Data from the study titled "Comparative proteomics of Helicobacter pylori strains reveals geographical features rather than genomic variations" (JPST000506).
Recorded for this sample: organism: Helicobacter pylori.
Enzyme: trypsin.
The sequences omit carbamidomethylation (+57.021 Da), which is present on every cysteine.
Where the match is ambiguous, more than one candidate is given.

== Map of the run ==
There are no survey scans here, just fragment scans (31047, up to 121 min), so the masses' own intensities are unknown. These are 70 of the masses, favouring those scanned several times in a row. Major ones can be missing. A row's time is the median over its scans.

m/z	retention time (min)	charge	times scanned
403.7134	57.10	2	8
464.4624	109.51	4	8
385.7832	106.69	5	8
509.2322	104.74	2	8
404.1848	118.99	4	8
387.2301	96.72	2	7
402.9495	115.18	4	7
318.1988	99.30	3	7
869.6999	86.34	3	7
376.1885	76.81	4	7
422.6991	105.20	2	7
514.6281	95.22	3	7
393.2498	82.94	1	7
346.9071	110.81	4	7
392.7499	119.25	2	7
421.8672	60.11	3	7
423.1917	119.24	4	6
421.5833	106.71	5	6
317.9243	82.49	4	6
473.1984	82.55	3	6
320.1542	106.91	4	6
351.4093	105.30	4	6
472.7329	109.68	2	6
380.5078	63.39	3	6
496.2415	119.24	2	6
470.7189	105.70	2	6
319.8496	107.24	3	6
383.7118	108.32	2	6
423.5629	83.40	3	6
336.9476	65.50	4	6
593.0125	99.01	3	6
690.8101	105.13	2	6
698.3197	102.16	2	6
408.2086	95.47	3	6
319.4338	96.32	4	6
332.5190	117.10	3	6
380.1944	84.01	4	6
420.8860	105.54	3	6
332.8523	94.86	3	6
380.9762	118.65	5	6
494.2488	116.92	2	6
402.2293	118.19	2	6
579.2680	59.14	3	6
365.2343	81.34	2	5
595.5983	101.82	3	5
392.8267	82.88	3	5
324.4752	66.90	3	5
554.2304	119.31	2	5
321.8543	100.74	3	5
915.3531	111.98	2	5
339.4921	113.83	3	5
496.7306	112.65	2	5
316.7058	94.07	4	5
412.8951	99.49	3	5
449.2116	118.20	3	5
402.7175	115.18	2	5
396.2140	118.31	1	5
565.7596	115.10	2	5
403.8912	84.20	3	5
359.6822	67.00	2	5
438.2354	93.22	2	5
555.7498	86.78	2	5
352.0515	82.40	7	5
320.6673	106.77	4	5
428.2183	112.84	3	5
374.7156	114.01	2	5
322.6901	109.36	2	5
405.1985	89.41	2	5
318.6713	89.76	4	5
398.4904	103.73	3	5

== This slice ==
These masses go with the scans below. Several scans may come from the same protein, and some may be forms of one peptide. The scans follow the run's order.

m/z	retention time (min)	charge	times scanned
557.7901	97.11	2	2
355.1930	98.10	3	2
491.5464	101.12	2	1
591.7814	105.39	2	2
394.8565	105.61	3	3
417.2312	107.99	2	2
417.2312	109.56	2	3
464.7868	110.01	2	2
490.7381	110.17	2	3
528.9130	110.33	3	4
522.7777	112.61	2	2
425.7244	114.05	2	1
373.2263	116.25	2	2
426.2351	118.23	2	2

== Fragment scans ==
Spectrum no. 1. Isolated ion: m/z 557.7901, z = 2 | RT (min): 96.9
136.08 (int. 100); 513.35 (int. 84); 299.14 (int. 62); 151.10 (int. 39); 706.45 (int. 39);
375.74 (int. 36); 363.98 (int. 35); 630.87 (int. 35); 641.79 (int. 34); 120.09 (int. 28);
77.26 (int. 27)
Top candidate: YYM[Oxidation]QPLRK (low, 60%) / another sequence or form (low, 40%)
Source protein: Probable L-asparaginase (F7218_05365, A0A7K1P0Q2), if the peptide is right
Fragment assignments: 136.08 is imm(Y) | 513.35 is y4+ | 299.14 is a2+

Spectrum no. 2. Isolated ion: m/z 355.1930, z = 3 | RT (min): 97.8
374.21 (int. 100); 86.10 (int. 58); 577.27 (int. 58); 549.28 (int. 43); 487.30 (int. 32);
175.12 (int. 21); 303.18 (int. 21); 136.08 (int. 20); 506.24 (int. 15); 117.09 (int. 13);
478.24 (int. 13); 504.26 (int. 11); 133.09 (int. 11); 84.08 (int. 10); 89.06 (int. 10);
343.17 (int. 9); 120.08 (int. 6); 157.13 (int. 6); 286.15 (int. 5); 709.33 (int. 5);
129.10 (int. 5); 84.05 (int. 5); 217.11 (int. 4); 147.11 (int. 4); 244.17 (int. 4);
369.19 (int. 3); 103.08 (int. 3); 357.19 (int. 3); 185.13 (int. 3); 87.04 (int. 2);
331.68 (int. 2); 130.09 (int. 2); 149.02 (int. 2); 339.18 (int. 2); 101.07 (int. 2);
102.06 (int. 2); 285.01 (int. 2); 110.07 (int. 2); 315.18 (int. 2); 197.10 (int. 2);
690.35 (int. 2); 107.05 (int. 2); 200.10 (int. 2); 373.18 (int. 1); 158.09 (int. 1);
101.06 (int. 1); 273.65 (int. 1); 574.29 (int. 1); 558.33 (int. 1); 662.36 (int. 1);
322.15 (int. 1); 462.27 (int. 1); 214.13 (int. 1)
Top candidate: GREYALAQR (very high, 99%)
Source protein: Phosphoribosylamine--glycine ligase (purD, Q9ZK07)
Fragment assignments: 374.21 is y3+ | 86.10 is imm(L/I) | 577.27 is b5+ | 549.28 is a5+ | 487.30 is y4+ | 175.12 is y1+ | 303.18 is y2+ | 136.08 is imm(Y) | 506.24 is b4+ | 478.24 is a4+ | 343.17 is b3+ | 157.13 is internal AL-CO | 286.15 is y2-NH3+ | 84.05 is imm(E-H2O) | 357.19 is y3-NH3+ | 185.13 is internal AL | 101.07 is imm(Q) | 102.06 is imm(E) | 315.18 is a3+ | 197.10 is b2-NH3+ | 690.35 is b6+ | 200.10 is internal AQ | 158.09 is y1-NH3+ | 558.33 is y5+ | 662.36 is a6+ | 214.13 is b2+

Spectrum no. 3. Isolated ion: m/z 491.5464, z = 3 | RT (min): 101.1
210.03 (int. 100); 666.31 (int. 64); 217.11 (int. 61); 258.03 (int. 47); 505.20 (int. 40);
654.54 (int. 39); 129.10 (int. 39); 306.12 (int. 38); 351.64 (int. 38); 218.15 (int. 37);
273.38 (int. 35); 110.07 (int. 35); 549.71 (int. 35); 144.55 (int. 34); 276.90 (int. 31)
Top candidate: M[Oxidation]EDLNTSTM[Oxidation]EAAK (high, 90%)
Source protein: Large ribosomal subunit protein uL11 (rplK, P66052)
Fragment assignments: 666.31 is y6+ | 505.20 is b4+ | 129.10 is y1-H2O+ | 218.15 is y2+

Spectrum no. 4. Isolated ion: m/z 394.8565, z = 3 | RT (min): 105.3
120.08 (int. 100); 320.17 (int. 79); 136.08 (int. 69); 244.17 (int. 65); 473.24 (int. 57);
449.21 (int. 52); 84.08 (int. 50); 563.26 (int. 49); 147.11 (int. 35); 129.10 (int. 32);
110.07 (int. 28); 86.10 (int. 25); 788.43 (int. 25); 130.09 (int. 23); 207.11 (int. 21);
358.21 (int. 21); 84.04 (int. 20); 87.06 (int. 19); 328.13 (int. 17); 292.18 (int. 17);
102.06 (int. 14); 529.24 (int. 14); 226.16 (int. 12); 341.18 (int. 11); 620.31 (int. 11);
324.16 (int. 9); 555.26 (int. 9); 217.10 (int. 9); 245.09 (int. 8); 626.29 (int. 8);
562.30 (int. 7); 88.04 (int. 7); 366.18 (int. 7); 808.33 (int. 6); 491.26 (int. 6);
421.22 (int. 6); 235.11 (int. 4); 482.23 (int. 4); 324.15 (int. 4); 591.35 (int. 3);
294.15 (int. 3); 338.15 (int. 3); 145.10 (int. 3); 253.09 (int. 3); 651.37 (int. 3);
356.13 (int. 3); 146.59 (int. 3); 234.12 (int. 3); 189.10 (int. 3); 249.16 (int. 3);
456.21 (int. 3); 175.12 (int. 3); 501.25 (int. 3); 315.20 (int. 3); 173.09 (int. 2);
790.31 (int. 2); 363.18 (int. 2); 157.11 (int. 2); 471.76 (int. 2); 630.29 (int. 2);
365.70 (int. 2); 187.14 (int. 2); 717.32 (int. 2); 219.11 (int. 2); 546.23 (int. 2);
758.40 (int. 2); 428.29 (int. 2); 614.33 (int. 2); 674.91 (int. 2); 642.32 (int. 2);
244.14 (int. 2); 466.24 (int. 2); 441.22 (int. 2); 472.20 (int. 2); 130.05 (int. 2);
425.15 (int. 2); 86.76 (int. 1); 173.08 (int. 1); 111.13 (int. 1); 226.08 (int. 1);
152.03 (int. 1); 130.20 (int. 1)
Top candidate: RYENFDNPK (very high, 99%)
Source protein: Threonine synthase (thrC, O24924)
Fragment assignments: 120.08 is imm(F) | 320.17 is b2+ | 136.08 is imm(Y) | 244.17 is y2+ | 473.24 is y4+ | 449.21 is b3+ | 84.08 is imm(K-NH3) | 563.26 is b4+ | 147.11 is y1+ | 129.10 is y1-H2O+ | 130.09 is y1-NH3+ | 358.21 is y3+ | 84.04 is imm(E-H2O) | 87.06 is imm(N) | 292.18 is a2+ | 102.06 is imm(E) | 226.16 is y2-H2O+ | 341.18 is y3-NH3+ | 620.31 is y5+ | 88.04 is imm(D) | 808.33 is b6-NH3+ | 421.22 is a3+ | 456.21 is y4-NH3+ | 717.32 is y6-NH3+ | 546.23 is b4-NH3+

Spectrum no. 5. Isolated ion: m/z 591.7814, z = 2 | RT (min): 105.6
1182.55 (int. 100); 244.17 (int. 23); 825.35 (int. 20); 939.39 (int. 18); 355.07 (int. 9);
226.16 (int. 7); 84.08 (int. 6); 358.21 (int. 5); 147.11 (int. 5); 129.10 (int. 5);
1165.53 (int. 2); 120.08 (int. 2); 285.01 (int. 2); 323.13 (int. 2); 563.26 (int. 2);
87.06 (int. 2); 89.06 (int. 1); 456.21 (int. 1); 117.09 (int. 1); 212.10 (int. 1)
Same neutral mass as scan 4, at another charge and at about the same time. Shared peaks include scan 4's b4+, y1+, y2+ and y3+.
Top candidate: RYENFDNPK (very high, 99%)
Source protein: Threonine synthase (thrC, O24924)
Fragment assignments: 1182.55 is prec+ | 244.17 is y2+ | 825.35 is b6+ | 939.39 is b7+ | 226.16 is y2-H2O+ | 84.08 is imm(K-NH3) | 358.21 is y3+ | 147.11 is y1+ | 129.10 is y1-H2O+ | 120.08 is imm(F) | 563.26 is b4+ | 87.06 is imm(N) | 456.21 is y4-NH3+

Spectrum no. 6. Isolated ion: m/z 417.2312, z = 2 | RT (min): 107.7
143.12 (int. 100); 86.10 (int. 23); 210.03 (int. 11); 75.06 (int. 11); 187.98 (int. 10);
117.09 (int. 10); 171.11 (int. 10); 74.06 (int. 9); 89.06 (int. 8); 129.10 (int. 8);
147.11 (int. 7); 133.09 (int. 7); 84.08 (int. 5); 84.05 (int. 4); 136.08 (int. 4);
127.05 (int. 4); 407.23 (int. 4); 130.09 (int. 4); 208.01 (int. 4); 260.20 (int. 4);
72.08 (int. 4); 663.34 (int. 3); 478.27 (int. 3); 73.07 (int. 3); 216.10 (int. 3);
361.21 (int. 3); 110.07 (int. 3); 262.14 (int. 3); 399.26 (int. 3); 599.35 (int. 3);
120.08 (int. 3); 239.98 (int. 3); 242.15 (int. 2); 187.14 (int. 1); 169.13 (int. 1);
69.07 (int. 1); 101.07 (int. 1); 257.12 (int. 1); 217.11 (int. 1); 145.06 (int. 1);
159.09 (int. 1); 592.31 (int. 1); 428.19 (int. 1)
Top candidate: GIANAM[Oxidation]LK (very high, 99%)
Source protein: a variant or close relative of 6,7-dimethyl-8-ribityllumazine synthase (ribH, A0A6F8EW73)
Fragment assignments: 143.12 is a2+ | 86.10 is imm(L/I) | 171.11 is b2+ | 129.10 is y1-H2O+ | 147.11 is y1+ | 84.08 is imm(K-NH3) | 407.23 is y3+ | 130.09 is y1-NH3+ | 260.20 is y2+ | 663.34 is y6+ | 478.27 is y4+ | 599.35 is y6-CH4SO+ | 242.15 is b3+ | 257.12 is internal ANA | 592.31 is y5+

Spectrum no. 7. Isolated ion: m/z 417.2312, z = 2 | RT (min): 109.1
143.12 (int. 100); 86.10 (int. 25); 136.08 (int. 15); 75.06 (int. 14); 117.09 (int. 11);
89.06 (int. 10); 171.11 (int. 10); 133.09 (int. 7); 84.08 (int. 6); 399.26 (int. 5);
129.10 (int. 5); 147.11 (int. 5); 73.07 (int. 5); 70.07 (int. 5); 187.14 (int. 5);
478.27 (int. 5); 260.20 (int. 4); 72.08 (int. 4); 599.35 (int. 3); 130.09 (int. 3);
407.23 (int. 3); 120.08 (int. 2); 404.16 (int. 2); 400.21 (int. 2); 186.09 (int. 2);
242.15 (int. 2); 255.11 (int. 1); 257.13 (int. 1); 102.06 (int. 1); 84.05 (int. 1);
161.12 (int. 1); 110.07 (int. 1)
The same precursor as scan 6. Recurring here: that scan's b2+, b3+, y1+, y2+, y3+ and y4+.
Top candidate: GIANAM[Oxidation]LK (very high, 99%)
Source protein: a variant or close relative of 6,7-dimethyl-8-ribityllumazine synthase (ribH, A0A6F8EW73)
Fragment assignments: 143.12 is a2+ | 86.10 is imm(L/I) | 171.11 is b2+ | 84.08 is imm(K-NH3) | 129.10 is y1-H2O+ | 147.11 is y1+ | 478.27 is y4+ | 260.20 is y2+ | 599.35 is y6-CH4SO+ | 130.09 is y1-NH3+ | 407.23 is y3+ | 404.16 is internal ANAM[Oxidation] | 186.09 is internal AN | 242.15 is b3+ | 257.13 is internal ANA

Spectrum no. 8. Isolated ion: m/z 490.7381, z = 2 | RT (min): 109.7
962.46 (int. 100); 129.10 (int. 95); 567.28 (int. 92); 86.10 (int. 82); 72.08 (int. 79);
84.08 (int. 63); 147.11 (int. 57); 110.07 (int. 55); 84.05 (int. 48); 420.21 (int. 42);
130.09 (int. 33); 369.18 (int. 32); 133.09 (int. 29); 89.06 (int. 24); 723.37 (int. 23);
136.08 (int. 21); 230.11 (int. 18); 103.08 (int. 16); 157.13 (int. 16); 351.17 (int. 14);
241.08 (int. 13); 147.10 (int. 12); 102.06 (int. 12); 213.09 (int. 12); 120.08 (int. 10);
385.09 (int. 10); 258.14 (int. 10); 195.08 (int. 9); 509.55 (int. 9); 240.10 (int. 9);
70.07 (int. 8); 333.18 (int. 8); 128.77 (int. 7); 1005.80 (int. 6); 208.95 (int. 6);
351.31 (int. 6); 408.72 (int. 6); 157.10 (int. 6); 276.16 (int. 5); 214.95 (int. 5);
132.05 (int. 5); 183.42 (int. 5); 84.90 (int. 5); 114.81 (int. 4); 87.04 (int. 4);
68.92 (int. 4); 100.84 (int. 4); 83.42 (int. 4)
Top candidate: QEGVFSGEK (very high, 99%)
Source protein: Probable nicotinate-nucleotide pyrophosphorylase [carboxylating] (nadC, O25909)
Fragment assignments: 129.10 is y1-H2O+ | 567.28 is y5+ | 72.08 is imm(V) | 84.08 is imm(K-NH3) | 147.11 is y1+ | 84.05 is imm(E-H2O) | 420.21 is y4+ | 130.09 is y1-NH3+ | 723.37 is y7+ | 230.11 is a2+ | 241.08 is b2-NH3+ | 102.06 is imm(E) | 120.08 is imm(F) | 258.14 is y2-H2O+ | 240.10 is b2-H2O+ | 333.18 is y3+

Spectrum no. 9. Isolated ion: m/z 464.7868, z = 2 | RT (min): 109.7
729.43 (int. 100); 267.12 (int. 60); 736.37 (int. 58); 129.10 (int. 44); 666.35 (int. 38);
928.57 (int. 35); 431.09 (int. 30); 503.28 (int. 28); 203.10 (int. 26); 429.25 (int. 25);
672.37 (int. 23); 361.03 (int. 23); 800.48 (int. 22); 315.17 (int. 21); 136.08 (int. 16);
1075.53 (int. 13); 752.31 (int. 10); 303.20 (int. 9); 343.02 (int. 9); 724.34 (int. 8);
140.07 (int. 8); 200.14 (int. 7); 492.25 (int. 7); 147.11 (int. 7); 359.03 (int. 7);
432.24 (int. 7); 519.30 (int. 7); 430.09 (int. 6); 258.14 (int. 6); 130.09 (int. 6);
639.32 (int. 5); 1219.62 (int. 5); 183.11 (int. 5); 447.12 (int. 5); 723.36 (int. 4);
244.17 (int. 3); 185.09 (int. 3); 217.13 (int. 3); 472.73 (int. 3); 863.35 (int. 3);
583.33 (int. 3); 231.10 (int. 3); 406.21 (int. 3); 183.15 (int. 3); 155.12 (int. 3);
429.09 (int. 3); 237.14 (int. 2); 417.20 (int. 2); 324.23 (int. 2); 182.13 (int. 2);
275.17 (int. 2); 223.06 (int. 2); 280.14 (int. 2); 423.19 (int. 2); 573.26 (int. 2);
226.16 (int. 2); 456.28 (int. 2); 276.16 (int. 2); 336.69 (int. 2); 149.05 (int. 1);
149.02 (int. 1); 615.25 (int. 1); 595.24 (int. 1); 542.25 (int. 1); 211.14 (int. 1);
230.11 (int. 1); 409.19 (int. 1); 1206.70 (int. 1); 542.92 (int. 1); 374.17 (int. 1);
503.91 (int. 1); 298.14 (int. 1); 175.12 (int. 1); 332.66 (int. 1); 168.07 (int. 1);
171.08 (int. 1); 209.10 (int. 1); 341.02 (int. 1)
Top candidate: KAPLLMQK (very high, 99%)
Source protein: UDP-4-amino-4,6-dideoxy-N-acetyl-beta-L-altrosamine transaminase (pseC, A0AAE7P6J8)
Fragment assignments: 729.43 is y6+ | 129.10 is y1-H2O+ | 928.57 is prec+ | 800.48 is y7+ | 200.14 is b2+ | 147.11 is y1+ | 519.30 is y4+ | 258.14 is y2-NH3+ | 130.09 is y1-NH3+ | 183.11 is b2-NH3+ | 583.33 is internal PLLMQ | 406.21 is y3+ | 324.23 is internal PLL | 182.13 is b2-H2O+ | 275.17 is y2+ | 456.28 is prec-NH3++

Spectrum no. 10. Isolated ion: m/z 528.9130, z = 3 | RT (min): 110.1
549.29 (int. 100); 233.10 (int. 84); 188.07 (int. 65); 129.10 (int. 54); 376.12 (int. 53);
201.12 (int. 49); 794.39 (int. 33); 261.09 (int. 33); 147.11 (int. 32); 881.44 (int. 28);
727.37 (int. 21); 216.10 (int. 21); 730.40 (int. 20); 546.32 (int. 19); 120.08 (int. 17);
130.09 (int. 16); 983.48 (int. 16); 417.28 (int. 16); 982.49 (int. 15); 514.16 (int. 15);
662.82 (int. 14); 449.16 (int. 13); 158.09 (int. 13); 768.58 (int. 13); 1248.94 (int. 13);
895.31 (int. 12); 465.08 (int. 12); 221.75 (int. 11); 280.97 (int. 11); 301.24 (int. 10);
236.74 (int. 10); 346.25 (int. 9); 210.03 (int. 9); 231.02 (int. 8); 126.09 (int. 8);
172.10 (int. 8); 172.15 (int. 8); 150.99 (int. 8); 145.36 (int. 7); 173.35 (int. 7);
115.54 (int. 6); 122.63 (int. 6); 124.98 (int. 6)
Top candidate: MEDLNTSTM[Oxidation]EAAKK (very high, 99%)
Source protein: Large ribosomal subunit protein uL11 (rplK, P66052)
Fragment assignments: 233.10 is a2+ | 129.10 is y1-H2O+ | 376.12 is b3+ | 261.09 is b2+ | 147.11 is y1+ | 881.44 is y8+ | 546.32 is y5+ | 130.09 is y1-NH3+ | 417.28 is y4+ | 982.49 is y9+ | 662.82 is y12++ | 346.25 is y3+

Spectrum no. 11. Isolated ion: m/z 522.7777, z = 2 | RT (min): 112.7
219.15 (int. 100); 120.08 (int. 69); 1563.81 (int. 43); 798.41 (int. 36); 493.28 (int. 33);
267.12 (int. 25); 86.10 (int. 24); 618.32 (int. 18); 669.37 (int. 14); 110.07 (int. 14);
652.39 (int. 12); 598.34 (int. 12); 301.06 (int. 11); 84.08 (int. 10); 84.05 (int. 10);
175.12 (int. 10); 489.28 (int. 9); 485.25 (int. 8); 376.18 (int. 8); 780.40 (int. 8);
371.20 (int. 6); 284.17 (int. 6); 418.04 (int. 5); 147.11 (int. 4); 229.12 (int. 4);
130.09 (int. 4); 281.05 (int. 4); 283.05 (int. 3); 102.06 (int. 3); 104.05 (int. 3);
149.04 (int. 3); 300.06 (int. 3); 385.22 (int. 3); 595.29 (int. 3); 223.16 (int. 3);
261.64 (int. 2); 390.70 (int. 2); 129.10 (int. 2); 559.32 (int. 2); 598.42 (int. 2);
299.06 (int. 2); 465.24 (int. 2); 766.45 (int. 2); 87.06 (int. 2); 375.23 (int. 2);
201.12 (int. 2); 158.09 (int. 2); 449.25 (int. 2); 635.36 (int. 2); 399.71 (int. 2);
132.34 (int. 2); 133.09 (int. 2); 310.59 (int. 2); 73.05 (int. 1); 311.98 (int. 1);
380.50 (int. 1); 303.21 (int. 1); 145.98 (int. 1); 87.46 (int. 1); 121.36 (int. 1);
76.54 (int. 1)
Top candidate: FVEALNSHK (very high, 99%)
Source protein: Probable nicotinate-nucleotide pyrophosphorylase [carboxylating] (nadC, O25909)
Fragment assignments: 219.15 is a2+ | 120.08 is imm(F) | 798.41 is y7+ | 86.10 is imm(L/I) | 669.37 is y6+ | 110.07 is imm(H) | 598.34 is y5+ | 84.08 is imm(K-NH3) | 84.05 is imm(E-H2O) | 485.25 is y4+ | 376.18 is b3+ | 780.40 is y7-H2O+ | 371.20 is y3+ | 284.17 is y2+ | 147.11 is y1+ | 229.12 is internal VE | 130.09 is y1-NH3+ | 102.06 is imm(E) | 390.70 is y7-H2O++ | 129.10 is y1-H2O+ | 87.06 is imm(N) | 201.12 is internal VE-CO | 449.25 is y8++ | 399.71 is y7++

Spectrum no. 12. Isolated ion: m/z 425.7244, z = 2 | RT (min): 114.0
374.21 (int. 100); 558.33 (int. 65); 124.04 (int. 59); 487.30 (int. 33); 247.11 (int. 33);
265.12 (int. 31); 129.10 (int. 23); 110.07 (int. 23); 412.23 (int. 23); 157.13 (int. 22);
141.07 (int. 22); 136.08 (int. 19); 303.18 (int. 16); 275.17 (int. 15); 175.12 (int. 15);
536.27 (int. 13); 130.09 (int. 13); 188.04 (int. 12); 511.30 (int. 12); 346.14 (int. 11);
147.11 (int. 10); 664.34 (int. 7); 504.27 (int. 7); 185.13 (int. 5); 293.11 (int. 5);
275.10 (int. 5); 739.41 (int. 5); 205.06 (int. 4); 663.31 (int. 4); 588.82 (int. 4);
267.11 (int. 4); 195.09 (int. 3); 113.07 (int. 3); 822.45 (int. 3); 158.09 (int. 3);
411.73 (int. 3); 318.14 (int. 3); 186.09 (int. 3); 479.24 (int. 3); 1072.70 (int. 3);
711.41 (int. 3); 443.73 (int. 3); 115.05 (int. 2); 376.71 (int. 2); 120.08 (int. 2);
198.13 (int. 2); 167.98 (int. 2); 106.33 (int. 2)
Relative to scan 2, the neutral mass is about 213.12 Da lighter. Recurring here: that scan's y1+, y2+, y3+, y4+ and y5+. Shifted by that mass: scan 2's b4+ to 293.11 (b2+ here).
Top candidate: EYALAQR (very high, 99%)
Source protein: Phosphoribosylamine--glycine ligase (purD, Q9ZK07)
Fragment assignments: 374.21 is y3+ | 558.33 is y5+ | 487.30 is y4+ | 265.12 is a2+ | 157.13 is internal AL-CO | 136.08 is imm(Y) | 303.18 is y2+ | 175.12 is y1+ | 346.14 is b3-H2O+ | 185.13 is internal AL | 293.11 is b2+ | 275.10 is b2-H2O+ | 158.09 is y1-NH3+
Probable second peptide in the scan: GM[Oxidation]GGAM[Oxidation]DLVHGAK (3+, m/z 425.87): 147.11 is y1+ | 205.06 is b2+ | 275.17 is y3+ | 412.23 is y4+ | 511.30 is y5+ | 739.41 is y7+

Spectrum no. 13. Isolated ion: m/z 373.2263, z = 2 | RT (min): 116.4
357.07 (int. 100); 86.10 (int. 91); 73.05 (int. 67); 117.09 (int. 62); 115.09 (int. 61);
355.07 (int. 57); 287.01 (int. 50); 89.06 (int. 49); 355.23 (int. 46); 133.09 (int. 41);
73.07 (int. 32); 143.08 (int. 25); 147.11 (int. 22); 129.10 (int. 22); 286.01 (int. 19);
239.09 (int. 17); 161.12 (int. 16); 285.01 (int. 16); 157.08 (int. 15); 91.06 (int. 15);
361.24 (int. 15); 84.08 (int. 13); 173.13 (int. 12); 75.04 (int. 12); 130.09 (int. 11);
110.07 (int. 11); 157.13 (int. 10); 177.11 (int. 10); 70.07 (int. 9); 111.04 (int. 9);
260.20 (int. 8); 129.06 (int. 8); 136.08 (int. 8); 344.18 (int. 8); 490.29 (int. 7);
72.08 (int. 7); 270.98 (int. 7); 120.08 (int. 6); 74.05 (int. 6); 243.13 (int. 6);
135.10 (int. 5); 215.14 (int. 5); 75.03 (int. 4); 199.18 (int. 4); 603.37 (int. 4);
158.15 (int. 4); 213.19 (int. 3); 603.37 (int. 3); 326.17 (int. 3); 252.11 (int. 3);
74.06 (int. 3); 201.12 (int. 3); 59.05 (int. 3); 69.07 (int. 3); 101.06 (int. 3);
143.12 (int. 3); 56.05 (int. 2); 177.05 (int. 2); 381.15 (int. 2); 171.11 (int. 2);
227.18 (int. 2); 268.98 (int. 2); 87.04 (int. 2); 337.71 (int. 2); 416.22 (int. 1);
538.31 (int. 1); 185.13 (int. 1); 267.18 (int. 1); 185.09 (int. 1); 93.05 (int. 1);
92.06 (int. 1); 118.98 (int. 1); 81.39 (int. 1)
Top candidate: AALETLK (very high, 99%)
Source protein: Threonine synthase (thrC, O24924)
Fragment assignments: 86.10 is imm(L/I) | 115.09 is a2+ | 143.08 is b2+ | 147.11 is y1+ | 129.10 is y1-H2O+ | 361.24 is y3+ | 84.08 is imm(K-NH3) | 130.09 is y1-NH3+ | 260.20 is y2+ | 344.18 is internal LET | 490.29 is y4+ | 603.37 is y5+ | 326.17 is internal LET-H2O | 74.06 is imm(T) | 337.71 is y6++

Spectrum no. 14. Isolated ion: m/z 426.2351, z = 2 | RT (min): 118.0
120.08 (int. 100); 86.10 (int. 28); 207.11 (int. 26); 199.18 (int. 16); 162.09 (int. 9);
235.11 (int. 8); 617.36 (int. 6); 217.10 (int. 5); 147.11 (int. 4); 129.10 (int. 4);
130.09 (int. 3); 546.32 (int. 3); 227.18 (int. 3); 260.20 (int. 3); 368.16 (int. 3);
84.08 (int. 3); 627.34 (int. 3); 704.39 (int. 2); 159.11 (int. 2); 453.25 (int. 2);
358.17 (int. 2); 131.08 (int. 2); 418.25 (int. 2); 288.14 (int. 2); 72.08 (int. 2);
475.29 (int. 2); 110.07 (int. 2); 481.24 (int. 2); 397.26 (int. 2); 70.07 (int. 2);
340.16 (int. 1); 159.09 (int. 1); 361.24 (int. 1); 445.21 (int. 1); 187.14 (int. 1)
Top candidate: FSAANTIK (very high, 99%)
Source protein: Acetyl-coenzyme A carboxylase carboxyl transferase subunit alpha (accA, Q9ZLS3)
Fragment assignments: 120.08 is imm(F) | 86.10 is imm(L/I) | 207.11 is a2+ | 235.11 is b2+ | 617.36 is y6+ | 217.10 is b2-H2O+ | 147.11 is y1+ | 129.10 is y1-H2O+ | 130.09 is y1-NH3+ | 546.32 is y5+ | 260.20 is y2+ | 84.08 is imm(K-NH3) | 704.39 is y7+ | 358.17 is internal AANT | 288.14 is b3-H2O+ | 475.29 is y4+ | 361.24 is y3+

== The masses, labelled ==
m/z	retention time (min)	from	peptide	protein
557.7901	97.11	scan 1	YYM[Oxidation]QPLRK (uncertain)	Probable L-asparaginase (A0A7K1P0Q2), if the peptide is right
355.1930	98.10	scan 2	GREYALAQR	purD
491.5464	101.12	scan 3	M[Oxidation]EDLNTSTM[Oxidation]EAAK	rplK
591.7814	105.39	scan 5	RYENFDNPK	thrC
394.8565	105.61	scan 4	RYENFDNPK	thrC
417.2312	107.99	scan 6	GIANAM[Oxidation]LK	a variant or close relative of ribH
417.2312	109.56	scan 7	GIANAM[Oxidation]LK	a variant or close relative of ribH
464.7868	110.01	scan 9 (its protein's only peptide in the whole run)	KAPLLMQK	pseC (rests on one peptide)
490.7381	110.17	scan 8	QEGVFSGEK	nadC
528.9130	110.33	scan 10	MEDLNTSTM[Oxidation]EAAKK	rplK
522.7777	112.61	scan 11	FVEALNSHK	nadC
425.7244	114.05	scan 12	EYALAQR	purD
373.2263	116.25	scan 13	AALETLK	thrC
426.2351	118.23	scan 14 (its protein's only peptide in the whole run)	FSAANTIK	accA (rests on one peptide)

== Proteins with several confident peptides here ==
- Scans 2 and 12: 2 peptides of Phosphoribosylamine--glycine ligase (purD, Q9ZK07). These scans cover residues 16-24 of its 424 residues.
- Scans 3 and 10: 2 peptides of Large ribosomal subunit protein uL11 (rplK, P66052). These scans cover residues 113-126 of its 141 residues.
- Scans 4, 5 and 13: 2 peptides of Threonine synthase (thrC, O24924). These scans cover residues 75-83 and 438-444 of its 486 residues.
- Scans 8 and 11: 2 peptides of Probable nicotinate-nucleotide pyrophosphorylase [carboxylating] (nadC, O25909). These scans cover residues 39-47 and 110-118 of its 273 residues.